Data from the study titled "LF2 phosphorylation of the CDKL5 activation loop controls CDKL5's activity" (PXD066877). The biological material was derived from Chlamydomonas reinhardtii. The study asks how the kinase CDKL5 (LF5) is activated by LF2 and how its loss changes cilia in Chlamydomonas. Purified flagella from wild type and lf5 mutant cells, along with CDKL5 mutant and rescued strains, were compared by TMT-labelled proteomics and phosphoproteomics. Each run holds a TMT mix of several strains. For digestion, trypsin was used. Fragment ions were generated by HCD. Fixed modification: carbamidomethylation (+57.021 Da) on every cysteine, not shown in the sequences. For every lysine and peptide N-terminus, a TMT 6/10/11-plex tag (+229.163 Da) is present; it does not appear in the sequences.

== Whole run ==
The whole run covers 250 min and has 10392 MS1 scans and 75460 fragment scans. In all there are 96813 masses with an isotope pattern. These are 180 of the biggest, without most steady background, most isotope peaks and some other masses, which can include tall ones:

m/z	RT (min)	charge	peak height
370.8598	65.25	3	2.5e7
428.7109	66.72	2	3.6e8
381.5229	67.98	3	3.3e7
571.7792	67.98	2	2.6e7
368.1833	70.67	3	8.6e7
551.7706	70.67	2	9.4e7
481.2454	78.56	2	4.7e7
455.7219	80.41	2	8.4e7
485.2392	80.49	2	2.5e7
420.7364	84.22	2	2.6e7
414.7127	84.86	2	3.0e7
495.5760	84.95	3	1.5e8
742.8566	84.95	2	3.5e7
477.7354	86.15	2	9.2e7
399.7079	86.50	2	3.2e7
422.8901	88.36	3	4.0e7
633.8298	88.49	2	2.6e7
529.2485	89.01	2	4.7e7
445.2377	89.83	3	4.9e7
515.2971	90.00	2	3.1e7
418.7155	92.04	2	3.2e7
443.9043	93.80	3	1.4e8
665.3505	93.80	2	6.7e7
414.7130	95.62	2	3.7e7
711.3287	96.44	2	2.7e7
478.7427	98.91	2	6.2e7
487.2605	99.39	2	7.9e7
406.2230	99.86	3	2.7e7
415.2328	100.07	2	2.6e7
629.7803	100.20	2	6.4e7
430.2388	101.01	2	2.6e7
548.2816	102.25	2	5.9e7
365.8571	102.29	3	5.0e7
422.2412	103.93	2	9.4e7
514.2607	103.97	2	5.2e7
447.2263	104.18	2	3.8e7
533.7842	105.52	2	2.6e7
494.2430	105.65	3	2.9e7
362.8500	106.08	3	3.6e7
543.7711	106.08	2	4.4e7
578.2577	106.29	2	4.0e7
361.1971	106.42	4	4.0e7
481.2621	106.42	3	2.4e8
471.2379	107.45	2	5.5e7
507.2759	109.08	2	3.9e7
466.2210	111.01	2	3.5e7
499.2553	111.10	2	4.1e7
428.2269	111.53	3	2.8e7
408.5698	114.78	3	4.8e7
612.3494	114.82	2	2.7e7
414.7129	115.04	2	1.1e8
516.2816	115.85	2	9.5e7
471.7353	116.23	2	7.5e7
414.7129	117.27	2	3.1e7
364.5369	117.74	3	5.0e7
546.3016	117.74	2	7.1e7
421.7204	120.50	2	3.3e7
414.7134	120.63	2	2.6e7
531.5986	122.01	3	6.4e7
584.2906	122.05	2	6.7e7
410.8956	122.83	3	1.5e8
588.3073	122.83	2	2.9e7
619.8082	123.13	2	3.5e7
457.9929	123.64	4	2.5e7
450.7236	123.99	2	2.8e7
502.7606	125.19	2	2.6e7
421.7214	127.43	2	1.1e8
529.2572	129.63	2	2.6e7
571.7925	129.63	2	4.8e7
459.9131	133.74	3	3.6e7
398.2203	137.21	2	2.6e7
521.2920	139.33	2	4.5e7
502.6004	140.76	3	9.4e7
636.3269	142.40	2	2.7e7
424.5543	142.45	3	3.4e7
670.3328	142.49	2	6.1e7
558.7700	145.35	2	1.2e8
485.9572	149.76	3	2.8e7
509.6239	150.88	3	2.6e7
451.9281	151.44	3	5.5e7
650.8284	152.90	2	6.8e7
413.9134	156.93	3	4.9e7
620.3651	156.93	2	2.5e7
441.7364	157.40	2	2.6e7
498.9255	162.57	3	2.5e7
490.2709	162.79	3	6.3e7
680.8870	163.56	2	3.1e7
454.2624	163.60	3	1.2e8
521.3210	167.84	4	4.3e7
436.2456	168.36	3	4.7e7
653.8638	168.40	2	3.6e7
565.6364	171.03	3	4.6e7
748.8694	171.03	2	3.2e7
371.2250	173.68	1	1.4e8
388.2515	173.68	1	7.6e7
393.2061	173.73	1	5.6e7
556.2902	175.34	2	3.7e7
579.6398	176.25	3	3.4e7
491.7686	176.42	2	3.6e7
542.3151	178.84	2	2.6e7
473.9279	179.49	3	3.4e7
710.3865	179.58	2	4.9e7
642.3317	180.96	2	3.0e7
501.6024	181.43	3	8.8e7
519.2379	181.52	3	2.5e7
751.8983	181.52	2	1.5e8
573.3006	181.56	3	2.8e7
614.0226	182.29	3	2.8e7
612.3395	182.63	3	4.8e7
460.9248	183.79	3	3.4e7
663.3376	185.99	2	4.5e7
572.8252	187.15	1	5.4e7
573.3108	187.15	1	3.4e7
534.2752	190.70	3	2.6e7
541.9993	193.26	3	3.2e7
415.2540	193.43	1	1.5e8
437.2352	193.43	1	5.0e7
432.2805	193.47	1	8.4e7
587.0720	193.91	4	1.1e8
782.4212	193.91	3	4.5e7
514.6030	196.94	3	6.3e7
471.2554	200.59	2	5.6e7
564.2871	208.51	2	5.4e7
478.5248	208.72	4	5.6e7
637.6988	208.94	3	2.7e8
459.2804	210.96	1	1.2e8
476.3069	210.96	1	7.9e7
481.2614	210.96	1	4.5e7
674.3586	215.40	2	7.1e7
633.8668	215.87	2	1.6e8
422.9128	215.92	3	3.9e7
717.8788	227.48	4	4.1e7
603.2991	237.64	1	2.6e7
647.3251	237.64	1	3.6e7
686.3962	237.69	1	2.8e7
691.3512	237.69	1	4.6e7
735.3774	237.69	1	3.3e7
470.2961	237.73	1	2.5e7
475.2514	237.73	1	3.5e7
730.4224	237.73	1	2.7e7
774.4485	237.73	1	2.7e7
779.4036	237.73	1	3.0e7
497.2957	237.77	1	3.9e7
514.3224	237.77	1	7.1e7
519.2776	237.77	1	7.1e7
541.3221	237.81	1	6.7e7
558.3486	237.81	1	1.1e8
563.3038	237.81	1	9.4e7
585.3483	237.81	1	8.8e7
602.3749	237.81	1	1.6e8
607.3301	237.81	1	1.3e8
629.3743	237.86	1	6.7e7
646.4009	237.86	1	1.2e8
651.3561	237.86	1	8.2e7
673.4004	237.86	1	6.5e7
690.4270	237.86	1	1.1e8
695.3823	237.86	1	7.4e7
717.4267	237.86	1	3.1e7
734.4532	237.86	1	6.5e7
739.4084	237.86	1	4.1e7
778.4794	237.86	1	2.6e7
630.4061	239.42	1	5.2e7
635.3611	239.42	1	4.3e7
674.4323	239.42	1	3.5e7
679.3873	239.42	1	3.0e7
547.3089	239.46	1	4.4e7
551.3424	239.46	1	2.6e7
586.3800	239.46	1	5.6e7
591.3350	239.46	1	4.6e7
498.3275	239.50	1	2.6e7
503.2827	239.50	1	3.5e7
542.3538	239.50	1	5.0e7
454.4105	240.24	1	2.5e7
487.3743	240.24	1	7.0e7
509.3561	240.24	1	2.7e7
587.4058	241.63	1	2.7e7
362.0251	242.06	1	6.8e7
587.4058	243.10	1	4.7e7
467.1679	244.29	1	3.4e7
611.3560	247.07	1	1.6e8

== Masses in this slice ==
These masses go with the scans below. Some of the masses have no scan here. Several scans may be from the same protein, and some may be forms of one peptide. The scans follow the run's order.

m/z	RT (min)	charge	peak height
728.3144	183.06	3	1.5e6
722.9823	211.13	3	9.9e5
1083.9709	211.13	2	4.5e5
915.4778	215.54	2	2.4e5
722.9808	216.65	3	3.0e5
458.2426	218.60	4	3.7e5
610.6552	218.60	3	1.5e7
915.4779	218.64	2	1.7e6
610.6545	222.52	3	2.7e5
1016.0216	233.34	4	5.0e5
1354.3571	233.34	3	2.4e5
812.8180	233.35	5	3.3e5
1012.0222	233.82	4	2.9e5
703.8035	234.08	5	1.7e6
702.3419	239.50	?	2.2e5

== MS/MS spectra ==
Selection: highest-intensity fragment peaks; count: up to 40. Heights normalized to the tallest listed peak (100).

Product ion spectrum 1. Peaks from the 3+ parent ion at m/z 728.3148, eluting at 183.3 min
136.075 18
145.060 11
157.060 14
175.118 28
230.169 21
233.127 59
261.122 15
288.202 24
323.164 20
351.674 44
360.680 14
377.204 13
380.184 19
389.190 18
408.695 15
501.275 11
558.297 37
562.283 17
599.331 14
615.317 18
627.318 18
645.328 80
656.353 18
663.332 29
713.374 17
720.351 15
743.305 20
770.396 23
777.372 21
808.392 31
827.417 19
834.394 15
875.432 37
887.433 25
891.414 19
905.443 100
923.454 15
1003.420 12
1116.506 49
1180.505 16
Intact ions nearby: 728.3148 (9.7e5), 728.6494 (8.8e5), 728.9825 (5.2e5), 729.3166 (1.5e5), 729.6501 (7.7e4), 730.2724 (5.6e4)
Ranked matches:
1) M(+15.99)AGGTGGGGSSDPYSGGSS(+79.97)LR	0.70
2) M(+15.99)AGGTGGGGSSDPYSGGS(+79.97)SLR	0.30
Same sequence; the site is what is uncertain.
Protein: Uncharacterized protein (CHLRE_01g012800v5, A8HPD5)
What each peak is (best match): 905.443 [y9-98], 233.127 [internal PY-28], 1116.506 [b12-64], 558.297 [y6-98], 808.392 [y8-98], 663.332 [b5], 175.118 [y1], 288.202 [y2], 770.396 [b8-64], 777.372 [b7], 230.169 [intact tag], 743.305 [y7], 891.414 [b9], 827.417 [b9-64], 656.353 [b6-64], 136.075 [Imm-Y], 562.283 [b4], 713.374 [b7-64], 1180.505 [b12], 834.394 [b8], 261.122 [internal PY], 720.351 [b6], 599.331 [b5-64], 377.204 [b1], 1003.420 [y9], 501.275 [y5-98], 145.060 [internal GS]

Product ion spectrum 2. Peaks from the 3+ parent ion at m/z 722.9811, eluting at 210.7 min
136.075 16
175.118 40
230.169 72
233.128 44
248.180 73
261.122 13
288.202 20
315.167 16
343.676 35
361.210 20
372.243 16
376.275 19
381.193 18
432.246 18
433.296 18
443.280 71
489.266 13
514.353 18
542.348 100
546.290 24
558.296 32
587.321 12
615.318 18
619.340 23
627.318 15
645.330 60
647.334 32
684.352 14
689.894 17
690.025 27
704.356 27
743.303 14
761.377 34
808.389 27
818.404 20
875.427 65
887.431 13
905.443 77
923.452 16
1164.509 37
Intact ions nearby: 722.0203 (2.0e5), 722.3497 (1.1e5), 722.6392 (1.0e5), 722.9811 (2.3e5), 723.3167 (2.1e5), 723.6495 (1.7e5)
Ranked matches:
1) MAGGTGGGGSSDPYSGGSS(+79.97)LR	0.60
2) MAGGTGGGGSSDPYSGGS(+79.97)SLR	0.35
Same sequence; the site is what is uncertain.
Protein: Uncharacterized protein (CHLRE_01g012800v5, A8HPD5)
What each peak is (best match): 905.443 [y9-98], 230.169 [intact tag], 875.427 [b9], 645.330 [y7-98], 233.128 [internal PY-28], 175.118 [y1], 1164.509 [b12], 761.377 [b7], 647.334 [b5], 558.296 [y6-98], 704.356 [b6], 808.389 [y8-98], 546.290 [b4], 619.340 [a5], 288.202 [y2], 361.210 [b1], 818.404 [b8], 432.246 [b2], 136.075 [Imm-Y], 743.303 [y7], 261.122 [internal PY], 489.266 [b3]

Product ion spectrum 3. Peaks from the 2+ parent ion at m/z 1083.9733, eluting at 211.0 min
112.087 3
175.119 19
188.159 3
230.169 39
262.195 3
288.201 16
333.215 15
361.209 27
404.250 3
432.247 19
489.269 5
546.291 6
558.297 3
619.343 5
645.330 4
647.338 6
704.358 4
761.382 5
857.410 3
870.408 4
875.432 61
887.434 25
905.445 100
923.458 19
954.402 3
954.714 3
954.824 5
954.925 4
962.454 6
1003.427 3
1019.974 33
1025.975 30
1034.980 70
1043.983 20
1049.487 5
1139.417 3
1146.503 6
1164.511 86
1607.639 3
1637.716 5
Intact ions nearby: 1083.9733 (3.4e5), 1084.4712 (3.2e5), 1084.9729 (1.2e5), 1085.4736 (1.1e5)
Ranked matches:
1) MAGGTGGGGSSDPYSGGSS(+79.97)LR	0.60
2) MAGGTGGGGSSDPYSGGS(+79.97)SLR	0.30
3) MAGGTGGGGSSDPYS(+79.97)GGSSLR	0.10
Same sequence; the site is what is uncertain.
Protein: Uncharacterized protein (CHLRE_01g012800v5, A8HPD5)
What each peak is (best match): 905.445 [y9-98], 1164.511 [b12], 1034.980 [p-98^2+], 875.432 [b9], 230.169 [intact tag], 361.209 [b1], 175.119 [y1], 432.247 [b2], 288.201 [y2], 333.215 [a1], 962.454 [b10], 647.338 [b5], 546.291 [b4], 1146.503 [b12-18], 619.343 [a5], 489.269 [b3], 761.382 [b7], 1637.716 [y19-98], 1049.487 [b11], 704.358 [b6], 645.330 [y7-98], 404.250 [a2], 112.087 [Imm-R-17], 1003.427 [y9], 558.297 [y6-98], 857.410 [b9-18]

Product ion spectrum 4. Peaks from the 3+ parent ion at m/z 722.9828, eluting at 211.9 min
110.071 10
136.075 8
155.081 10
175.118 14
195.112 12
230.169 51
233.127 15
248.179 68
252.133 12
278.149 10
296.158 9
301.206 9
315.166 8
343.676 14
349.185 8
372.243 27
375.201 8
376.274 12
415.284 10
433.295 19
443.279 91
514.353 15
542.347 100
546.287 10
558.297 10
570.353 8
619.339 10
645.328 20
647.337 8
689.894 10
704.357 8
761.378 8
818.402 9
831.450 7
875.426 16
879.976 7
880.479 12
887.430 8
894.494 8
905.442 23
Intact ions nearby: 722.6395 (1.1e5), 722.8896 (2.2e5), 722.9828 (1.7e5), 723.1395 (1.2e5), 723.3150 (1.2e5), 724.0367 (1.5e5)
Ranked matches:
1) MAGGTGGGGSSDPYSGGS(+79.97)SLR	0.50
2) MAGGTGGGGSSDPYSGGSS(+79.97)LR	0.40
3) MAGGTGGGGSSDPYS(+79.97)GGSSLR	0.05
Same sequence; the site is what is uncertain.
Protein: Uncharacterized protein (CHLRE_01g012800v5, A8HPD5)
What each peak is (best match): 230.169 [intact tag], 905.442 [y9-98], 645.328 [y7-98], 875.426 [b9], 175.118 [y1], 558.297 [y6-98], 546.287 [b4], 619.339 [a5], 818.402 [b8], 136.075 [Imm-Y], 647.337 [b5], 761.378 [b7], 704.357 [b6]

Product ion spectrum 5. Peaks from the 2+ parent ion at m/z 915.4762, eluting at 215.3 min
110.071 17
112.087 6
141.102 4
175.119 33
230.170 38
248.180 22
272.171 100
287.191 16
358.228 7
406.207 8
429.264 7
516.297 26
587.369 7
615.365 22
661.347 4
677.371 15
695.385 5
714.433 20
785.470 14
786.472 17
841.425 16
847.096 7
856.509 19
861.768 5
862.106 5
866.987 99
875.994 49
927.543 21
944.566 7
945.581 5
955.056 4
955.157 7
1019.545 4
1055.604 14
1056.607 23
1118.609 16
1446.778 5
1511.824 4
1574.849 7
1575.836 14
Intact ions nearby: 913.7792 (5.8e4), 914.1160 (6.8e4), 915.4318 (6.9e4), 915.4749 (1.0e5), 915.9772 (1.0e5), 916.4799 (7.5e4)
Ranked matches:
1) GAASVVAAAQPPAGT(+79.97)PR	0.99
Protein: Uncharacterized protein (CHLRE_01g012800v5, A8HPD5)
What each peak is: 272.171 [y2], 230.170 [intact tag], 175.119 [y1], 516.297 [b4], 615.365 [b5], 927.543 [b9], 714.433 [b6], 856.509 [b8], 287.191 [b1], 677.371 [y7-98], 785.470 [b7], 1055.604 [b10], 358.228 [b2], 587.369 [a5], 429.264 [b3], 112.087 [Imm-R-17]

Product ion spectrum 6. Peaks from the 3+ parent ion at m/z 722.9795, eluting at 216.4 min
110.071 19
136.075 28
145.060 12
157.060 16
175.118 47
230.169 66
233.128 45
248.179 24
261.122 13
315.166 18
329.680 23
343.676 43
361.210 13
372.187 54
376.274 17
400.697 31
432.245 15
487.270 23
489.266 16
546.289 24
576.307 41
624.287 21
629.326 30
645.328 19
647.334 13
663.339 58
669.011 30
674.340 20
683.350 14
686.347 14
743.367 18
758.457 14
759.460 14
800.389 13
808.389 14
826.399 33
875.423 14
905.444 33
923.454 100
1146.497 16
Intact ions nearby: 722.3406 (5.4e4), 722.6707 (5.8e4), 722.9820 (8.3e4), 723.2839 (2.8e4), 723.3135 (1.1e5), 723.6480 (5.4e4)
Ranked matches:
1) MAGGT(+79.97)GGGGSSDPYSGGSSLR	0.80
2) MAGGTGGGGSS(+79.97)DPYSGGSSLR	0.15
3) MAGGTGGGGS(+79.97)SDPYSGGSSLR	0.05
Same sequence; the site is what is uncertain.
Protein: Uncharacterized protein (CHLRE_01g012800v5, A8HPD5)
What each peak is (best match): 923.454 [y9], 230.169 [intact tag], 663.339 [y7], 175.118 [y1], 233.128 [internal PY-28], 576.307 [y6], 826.399 [y8], 905.444 [y9-18], 629.326 [b5-98], 136.075 [Imm-Y], 546.289 [b4], 645.328 [y7-18], 743.367 [b7-98], 1146.497 [b12-98], 489.266 [b3], 432.245 [b2], 686.347 [b6-98], 808.389 [y8-18], 261.122 [internal PY], 361.210 [b1], 800.389 [b8-98], 145.060 [internal GS]

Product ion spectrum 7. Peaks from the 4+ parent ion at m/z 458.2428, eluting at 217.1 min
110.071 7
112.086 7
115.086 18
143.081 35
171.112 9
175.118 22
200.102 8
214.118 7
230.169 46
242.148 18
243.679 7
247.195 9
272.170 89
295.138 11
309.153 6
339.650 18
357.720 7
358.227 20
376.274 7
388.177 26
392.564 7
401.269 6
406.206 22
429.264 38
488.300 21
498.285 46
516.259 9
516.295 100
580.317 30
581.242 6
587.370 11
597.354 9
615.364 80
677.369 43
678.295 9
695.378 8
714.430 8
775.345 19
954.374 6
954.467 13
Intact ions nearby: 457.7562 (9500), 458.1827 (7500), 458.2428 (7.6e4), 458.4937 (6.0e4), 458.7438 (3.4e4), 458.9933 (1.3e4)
The same neutral mass as scan 5, at another charge, but 2 min later. Shared peaks include scan 5's b2, b3, b4, b5, b6, y1 and y2.
Ranked matches:
1) GAASVVAAAQPPAGT(+79.97)PR	0.99
Protein: Uncharacterized protein (CHLRE_01g012800v5, A8HPD5)
What each peak is: 516.295 [b4], 272.170 [y2], 615.364 [b5], 498.285 [b4-18], 230.169 [intact tag], 677.369 [y7-98], 429.264 [b3], 143.081 [internal AA], 580.317 [y6-98], 388.177 [y7^2+], 175.118 [y1], 488.300 [a4], 358.227 [b2], 775.345 [y7], 242.148 [internal VAA], 115.086 [internal AA-28], 339.650 [y6^2+], 587.370 [a5], 597.354 [b5-18], 678.295 [y6], 171.112 [internal VA], 714.430 [b6], 200.102 [internal AQ], 214.118 [internal AAA], 112.086 [Imm-R-17], 581.242 [y5], 401.269 [a3]

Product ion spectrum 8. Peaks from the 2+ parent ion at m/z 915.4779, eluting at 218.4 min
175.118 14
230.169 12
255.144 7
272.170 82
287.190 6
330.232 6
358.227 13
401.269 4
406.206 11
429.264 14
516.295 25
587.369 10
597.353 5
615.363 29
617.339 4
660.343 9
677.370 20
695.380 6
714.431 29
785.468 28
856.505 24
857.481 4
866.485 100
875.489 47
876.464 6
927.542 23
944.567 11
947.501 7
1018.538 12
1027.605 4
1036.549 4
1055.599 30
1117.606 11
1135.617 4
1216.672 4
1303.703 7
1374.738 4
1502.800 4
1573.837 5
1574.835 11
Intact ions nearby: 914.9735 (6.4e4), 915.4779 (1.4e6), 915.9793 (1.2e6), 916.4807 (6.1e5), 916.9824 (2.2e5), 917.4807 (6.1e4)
The same neutral mass as scan 7, at another charge. Recurring here: that scan's b2, b3, b4, b5, b6, y1 and y2.
Ranked matches:
1) GAASVVAAAQPPAGT(+79.97)PR	0.99
Protein: Uncharacterized protein (CHLRE_01g012800v5, A8HPD5)
What each peak is: 866.485 [p-98^2+], 272.170 [y2], 1055.599 [b10], 615.363 [b5], 714.431 [b6], 785.468 [b7], 516.295 [b4], 856.505 [b8], 927.542 [b9], 677.370 [y7-98], 175.118 [y1], 429.264 [b3], 358.227 [b2], 230.169 [intact tag], 1018.538 [y11-98], 1117.606 [y12-98], 587.369 [a5], 947.501 [y10-98], 1303.703 [b13-17], 255.144 [y2-17], 330.232 [a2], 876.464 [y9-98], 287.190 [b1], 597.353 [b5-18], 1216.672 [y13-98], 1374.738 [y15-98], 401.269 [a3], 1027.605 [a10], 1135.617 [b11-17]

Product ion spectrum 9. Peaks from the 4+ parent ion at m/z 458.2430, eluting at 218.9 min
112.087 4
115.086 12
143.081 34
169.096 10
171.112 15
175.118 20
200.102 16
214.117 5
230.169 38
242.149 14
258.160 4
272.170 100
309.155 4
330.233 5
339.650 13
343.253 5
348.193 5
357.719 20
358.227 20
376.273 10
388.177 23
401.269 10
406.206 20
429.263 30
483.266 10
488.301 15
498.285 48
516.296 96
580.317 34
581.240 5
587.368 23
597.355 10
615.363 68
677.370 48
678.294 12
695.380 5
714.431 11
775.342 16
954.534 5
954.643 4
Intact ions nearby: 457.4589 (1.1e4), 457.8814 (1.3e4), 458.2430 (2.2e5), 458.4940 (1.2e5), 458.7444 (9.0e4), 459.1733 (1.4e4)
The same precursor as scan 7, but 2 min later. Recurring here: scan 7's b6, y1, y2, y5, y6, y6^2+, y7 and y7^2+.
Ranked matches:
1) GAASVVAAAQPPAGT(+79.97)PR	0.99
Protein: Uncharacterized protein (CHLRE_01g012800v5, A8HPD5)
What each peak is: 272.170 [y2], 516.296 [b4], 615.363 [b5], 677.370 [y7-98], 498.285 [b4-18], 230.169 [intact tag], 580.317 [y6-98], 143.081 [internal AA], 429.263 [b3], 587.368 [a5], 388.177 [y7^2+], 175.118 [y1], 358.227 [b2], 775.342 [y7], 200.102 [internal AQ], 171.112 [internal VA], 488.301 [a4], 242.149 [internal VAA], 339.650 [y6^2+], 678.294 [y6], 115.086 [internal AA-28], 714.431 [b6], 401.269 [a3], 483.266 [y5-98], 597.355 [b5-18], 169.096 [internal PA], 330.233 [a2], 581.240 [y5], 214.117 [internal AAA], 112.087 [Imm-R-17]

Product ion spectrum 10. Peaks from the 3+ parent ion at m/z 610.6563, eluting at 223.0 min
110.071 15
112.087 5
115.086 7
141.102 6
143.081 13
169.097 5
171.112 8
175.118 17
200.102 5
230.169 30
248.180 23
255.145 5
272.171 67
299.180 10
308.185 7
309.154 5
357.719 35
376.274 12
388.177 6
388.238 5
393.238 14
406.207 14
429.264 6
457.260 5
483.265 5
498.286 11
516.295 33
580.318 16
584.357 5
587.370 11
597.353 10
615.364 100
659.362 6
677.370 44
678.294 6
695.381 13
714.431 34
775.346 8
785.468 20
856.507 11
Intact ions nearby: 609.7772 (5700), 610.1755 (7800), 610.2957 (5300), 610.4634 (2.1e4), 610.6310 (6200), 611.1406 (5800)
Same neutral mass as scan 9, in a different charge state, but 4 min later. Recurring here: that scan's b4, b5, b6, y1, y2, y6, y7 and y7^2+.
Ranked matches:
1) GAASVVAAAQPPAGT(+79.97)PR	0.99
Protein: Uncharacterized protein (CHLRE_01g012800v5, A8HPD5)
What each peak is: 615.364 [b5], 272.171 [y2], 677.370 [y7-98], 714.431 [b6], 516.295 [b4], 230.169 [intact tag], 785.468 [b7], 175.118 [y1], 580.318 [y6-98], 143.081 [internal AA], 498.286 [b4-18], 587.370 [a5], 856.507 [b8], 597.353 [b5-18], 775.346 [y7], 171.112 [internal VA], 115.086 [internal AA-28], 429.264 [b3], 388.177 [y7^2+], 678.294 [y6], 141.102 [internal PA-28], 112.087 [Imm-R-17], 200.102 [internal AQ], 169.097 [internal PA], 255.145 [y2-17], 483.265 [y5-98]

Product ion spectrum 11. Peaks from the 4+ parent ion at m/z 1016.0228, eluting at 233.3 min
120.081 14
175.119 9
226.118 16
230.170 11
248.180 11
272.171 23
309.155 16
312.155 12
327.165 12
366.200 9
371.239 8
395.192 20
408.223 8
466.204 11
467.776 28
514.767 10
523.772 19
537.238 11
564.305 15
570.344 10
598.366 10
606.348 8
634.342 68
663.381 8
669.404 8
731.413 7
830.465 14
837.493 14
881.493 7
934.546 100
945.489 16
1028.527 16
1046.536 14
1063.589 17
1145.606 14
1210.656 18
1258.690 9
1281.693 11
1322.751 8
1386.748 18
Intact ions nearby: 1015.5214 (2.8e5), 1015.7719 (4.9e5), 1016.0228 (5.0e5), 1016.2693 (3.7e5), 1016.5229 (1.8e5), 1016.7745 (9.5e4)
Ranked matches:
1) SM(+15.99)GLPVDTVLQPQTVTAAAASS(+79.97)QGAAAFEPPAAGAVVPR picked at isotope +2	0.25
2) SM(+15.99)GLPVDTVLQPQTVTAAAAS(+79.97)SQGAAAFEPPAAGAVVPR picked at isotope +2	0.25
3) SM(+15.99)GLPVDTVLQPQT(+79.97)VTAAAASSQGAAAFEPPAAGAVVPR picked at isotope +2	0.15
4) SM(+15.99)GLPVDTVLQPQTVT(+79.97)AAAASSQGAAAFEPPAAGAVVPR picked at isotope +2	0.15
Same sequence; the site is what is uncertain.
Protein: Uncharacterized protein (CHLRE_01g012800v5, A8HPD5)
What each peak is (best match): 934.546 [y10], 634.342 [b4], 467.776 [y10^2+], 272.171 [y2], 395.192 [internal EPPA], 1210.656 [y12], 1386.748 [b11], 1063.589 [y11], 226.118 [internal QP], 1028.527 [b8-18], 945.489 [b7], 309.155 [internal PQT-18], 837.493 [y9], 1145.606 [b9], 1046.536 [b8], 120.081 [Imm-F], 830.465 [b6], 312.155 [internal PVD], 327.165 [internal PQT], 230.170 [intact tag], 1281.693 [y13], 598.366 [y6], 570.344 [b4-64], 1258.690 [b10], 175.119 [y1], 669.404 [y7], 1322.751 [b11-64], 371.239 [y3], 606.348 [a4], 881.493 [b7-64]

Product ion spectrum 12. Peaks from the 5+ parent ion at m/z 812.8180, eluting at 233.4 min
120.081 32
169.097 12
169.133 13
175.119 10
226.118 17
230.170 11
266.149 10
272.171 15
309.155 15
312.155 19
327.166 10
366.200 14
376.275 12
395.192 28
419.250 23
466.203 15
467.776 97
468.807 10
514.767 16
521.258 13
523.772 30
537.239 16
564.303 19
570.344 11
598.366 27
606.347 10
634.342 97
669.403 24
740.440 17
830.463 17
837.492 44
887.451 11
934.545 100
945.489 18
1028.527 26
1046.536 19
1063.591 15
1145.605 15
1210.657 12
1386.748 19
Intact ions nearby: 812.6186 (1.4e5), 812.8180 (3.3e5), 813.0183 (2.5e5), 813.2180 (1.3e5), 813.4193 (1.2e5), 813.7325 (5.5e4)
Ranked matches:
1) SM(+15.99)GLPVDTVLQPQTVTAAAASS(+79.97)QGAAAFEPPAAGAVVPR picked at isotope +1	0.25
2) SM(+15.99)GLPVDTVLQPQTVTAAAAS(+79.97)SQGAAAFEPPAAGAVVPR picked at isotope +1	0.25
3) SM(+15.99)GLPVDTVLQPQT(+79.97)VTAAAASSQGAAAFEPPAAGAVVPR picked at isotope +1	0.20
4) SM(+15.99)GLPVDTVLQPQTVT(+79.97)AAAASSQGAAAFEPPAAGAVVPR picked at isotope +1	0.15
Same sequence; the site is what is uncertain.
Protein: Uncharacterized protein (CHLRE_01g012800v5, A8HPD5)
What each peak is (best match): 934.545 [y10], 467.776 [y10^2+], 634.342 [b4], 837.492 [y9], 120.081 [Imm-F], 395.192 [internal EPPA], 598.366 [y6], 1028.527 [b8-18], 669.403 [y7], 419.250 [y9^2+], 1046.536 [b8], 1386.748 [b11], 312.155 [internal PVD], 945.489 [b7], 740.440 [y8], 226.118 [internal QP], 830.463 [b6], 309.155 [internal PQT-18], 1145.605 [b9], 272.171 [y2], 1063.591 [y11], 521.258 [b3], 1210.657 [y12], 169.097 [internal PA], 570.344 [b4-64], 230.170 [intact tag], 606.347 [a4], 327.166 [internal PQT], 175.119 [y1], 266.149 [internal PPA]

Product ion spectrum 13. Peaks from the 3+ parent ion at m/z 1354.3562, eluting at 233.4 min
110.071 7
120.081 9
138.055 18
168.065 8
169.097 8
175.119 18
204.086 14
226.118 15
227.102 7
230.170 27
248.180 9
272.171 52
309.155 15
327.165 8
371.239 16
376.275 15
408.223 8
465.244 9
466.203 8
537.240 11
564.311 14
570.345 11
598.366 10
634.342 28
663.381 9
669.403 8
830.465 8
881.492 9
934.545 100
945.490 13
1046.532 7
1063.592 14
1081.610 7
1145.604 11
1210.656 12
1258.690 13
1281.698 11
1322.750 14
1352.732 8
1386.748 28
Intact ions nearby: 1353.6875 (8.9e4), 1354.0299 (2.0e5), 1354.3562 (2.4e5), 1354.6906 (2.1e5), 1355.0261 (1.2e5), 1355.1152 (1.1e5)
Ranked matches:
1) SM(+15.99)GLPVDTVLQPQTVTAAAASS(+79.97)QGAAAFEPPAAGAVVPR picked at isotope +2	0.30
2) SM(+15.99)GLPVDTVLQPQTVTAAAAS(+79.97)SQGAAAFEPPAAGAVVPR picked at isotope +2	0.25
3) SM(+15.99)GLPVDTVLQPQTVT(+79.97)AAAASSQGAAAFEPPAAGAVVPR picked at isotope +2	0.15
4) SM(+15.99)GLPVDTVLQPQT(+79.97)VTAAAASSQGAAAFEPPAAGAVVPR picked at isotope +2	0.15
Same sequence; the site is what is uncertain.
Protein: Uncharacterized protein (CHLRE_01g012800v5, A8HPD5)
What each peak is (best match): 934.545 [y10], 272.171 [y2], 1386.748 [b11], 634.342 [b4], 230.170 [intact tag], 175.119 [y1], 371.239 [y3], 309.155 [internal PQT-18], 226.118 [internal QP], 1322.750 [b11-64], 1063.592 [y11], 1258.690 [b10], 945.490 [b7], 1210.656 [y12], 570.345 [b4-64], 1145.604 [b9], 1281.698 [y13], 598.366 [y6], 465.244 [internal PPAAGA], 120.081 [Imm-F], 881.492 [b7-64], 169.097 [internal PA], 327.165 [internal PQT], 1352.732 [y14], 669.403 [y7], 830.465 [b6], 1081.610 [b9-64], 1046.532 [b8], 227.102 [internal EP]

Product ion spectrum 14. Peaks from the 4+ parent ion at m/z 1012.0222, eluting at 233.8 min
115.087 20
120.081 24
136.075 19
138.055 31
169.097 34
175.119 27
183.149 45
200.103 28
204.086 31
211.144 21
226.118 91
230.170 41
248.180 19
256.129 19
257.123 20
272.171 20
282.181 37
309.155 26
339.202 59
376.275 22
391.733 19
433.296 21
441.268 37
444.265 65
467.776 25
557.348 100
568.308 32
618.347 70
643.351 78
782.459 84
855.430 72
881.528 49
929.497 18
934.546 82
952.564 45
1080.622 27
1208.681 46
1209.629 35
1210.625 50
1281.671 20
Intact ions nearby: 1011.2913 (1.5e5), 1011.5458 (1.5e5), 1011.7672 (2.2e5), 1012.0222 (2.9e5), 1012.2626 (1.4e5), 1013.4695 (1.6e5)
Ranked matches:
1) SMGLPVDT(+79.97)VLQPQTVTAAAASSQGAAAFEPPAAGAVVPR picked at isotope +2	0.50
2) something unlisted	0.50
Protein: Uncharacterized protein (CHLRE_01g012800v5, A8HPD5), if the peptide is right
What each peak is: 934.546 [y10], 618.347 [b4], 230.170 [intact tag], 175.119 [y1], 467.776 [y10^2+], 120.081 [Imm-F], 272.171 [y2], 929.497 [b7]

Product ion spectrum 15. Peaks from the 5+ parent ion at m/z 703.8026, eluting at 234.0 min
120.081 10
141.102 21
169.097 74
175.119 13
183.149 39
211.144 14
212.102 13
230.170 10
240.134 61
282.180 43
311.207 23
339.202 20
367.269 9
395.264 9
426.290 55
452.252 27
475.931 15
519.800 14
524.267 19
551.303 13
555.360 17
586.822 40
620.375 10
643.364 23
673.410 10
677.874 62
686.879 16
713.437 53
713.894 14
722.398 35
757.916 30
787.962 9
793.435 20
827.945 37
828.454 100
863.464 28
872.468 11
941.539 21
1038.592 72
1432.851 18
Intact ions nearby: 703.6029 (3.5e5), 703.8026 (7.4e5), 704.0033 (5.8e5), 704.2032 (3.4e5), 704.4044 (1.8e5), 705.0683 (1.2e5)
Ranked matches:
1) IT(+79.97)PRPVGAALSAAASAPAAVPALIPLDGTPALVR picked at isotope +1	0.99
Protein: Uncharacterized protein (CHLRE_01g012800v5, A8HPD5)
What each peak is: 828.454 [y8], 169.097 [internal AP], 1038.592 [y10], 677.874 [b11-18^2+], 240.134 [internal APA], 426.290 [b2-98], 282.180 [internal PAL], 586.822 [b9^2+], 183.149 [internal IP-28], 827.945 [b15-18^2+], 722.398 [b12^2+], 757.916 [b13^2+], 863.464 [b16-18^2+], 643.364 [b10^2+], 941.539 [y9], 141.102 [internal AP-28], 793.435 [b14^2+], 339.202 [internal PAAV], 524.267 [b2], 1432.851 [y14], 555.360 [y5], 686.879 [b11^2+], 211.144 [internal IP], 519.800 [y10^2+], 175.119 [y1], 551.303 [b8^2+], 872.468 [b16^2+], 230.170 [intact tag], 673.410 [b12-98^2+], 395.264 [internal PALI], 787.962 [b15-98^2+]

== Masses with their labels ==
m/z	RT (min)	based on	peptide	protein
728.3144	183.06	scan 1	M(+15.99)AGGTGGGGSSDPYSGGSS(+79.97)LR (site uncertain)	Uncharacterized protein (A8HPD5)
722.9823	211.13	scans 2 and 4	MAGGTGGGGSSDPYSGGSS(+79.97)LR (site uncertain)	Uncharacterized protein (A8HPD5)
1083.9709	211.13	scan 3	MAGGTGGGGSSDPYSGGSS(+79.97)LR (site uncertain)	Uncharacterized protein (A8HPD5)
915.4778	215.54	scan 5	GAASVVAAAQPPAGT(+79.97)PR	Uncharacterized protein (A8HPD5)
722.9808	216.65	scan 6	MAGGT(+79.97)GGGGSSDPYSGGSSLR (site uncertain)	Uncharacterized protein (A8HPD5)
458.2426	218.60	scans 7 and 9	GAASVVAAAQPPAGT(+79.97)PR	Uncharacterized protein (A8HPD5)
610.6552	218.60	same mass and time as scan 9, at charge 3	GAASVVAAAQPPAGT(+79.97)PR	Uncharacterized protein (A8HPD5)
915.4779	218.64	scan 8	GAASVVAAAQPPAGT(+79.97)PR	Uncharacterized protein (A8HPD5)
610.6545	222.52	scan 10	GAASVVAAAQPPAGT(+79.97)PR	Uncharacterized protein (A8HPD5)
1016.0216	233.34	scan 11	SM(+15.99)GLPVDTVLQPQTVTAAAASS(+79.97)QGAAAFEPPAAGAVVPR picked at isotope +2 (site uncertain)	Uncharacterized protein (A8HPD5)
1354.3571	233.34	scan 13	SM(+15.99)GLPVDTVLQPQTVTAAAASS(+79.97)QGAAAFEPPAAGAVVPR picked at isotope +2 (site uncertain)	Uncharacterized protein (A8HPD5)
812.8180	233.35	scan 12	SM(+15.99)GLPVDTVLQPQTVTAAAASS(+79.97)QGAAAFEPPAAGAVVPR picked at isotope +1 (site uncertain)	Uncharacterized protein (A8HPD5)
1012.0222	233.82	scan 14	SMGLPVDT(+79.97)VLQPQTVTAAAASSQGAAAFEPPAAGAVVPR picked at isotope +2 (uncertain)	Uncharacterized protein (A8HPD5), if the peptide is right
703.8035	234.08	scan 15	IT(+79.97)PRPVGAALSAAASAPAAVPALIPLDGTPALVR picked at isotope +1	Uncharacterized protein (A8HPD5)
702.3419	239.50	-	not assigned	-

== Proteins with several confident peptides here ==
- Scans 1, 2, 3, 4, 5, 6, 7, 8, 9, 10, 11, 12, 13 and 15: 4 peptides of Uncharacterized protein (CHLRE_01g012800v5, A8HPD5). These scans cover residues 21-37, 41-74, 312-350 and 372-392 of its 447 residues. Scan 14 may belong here too.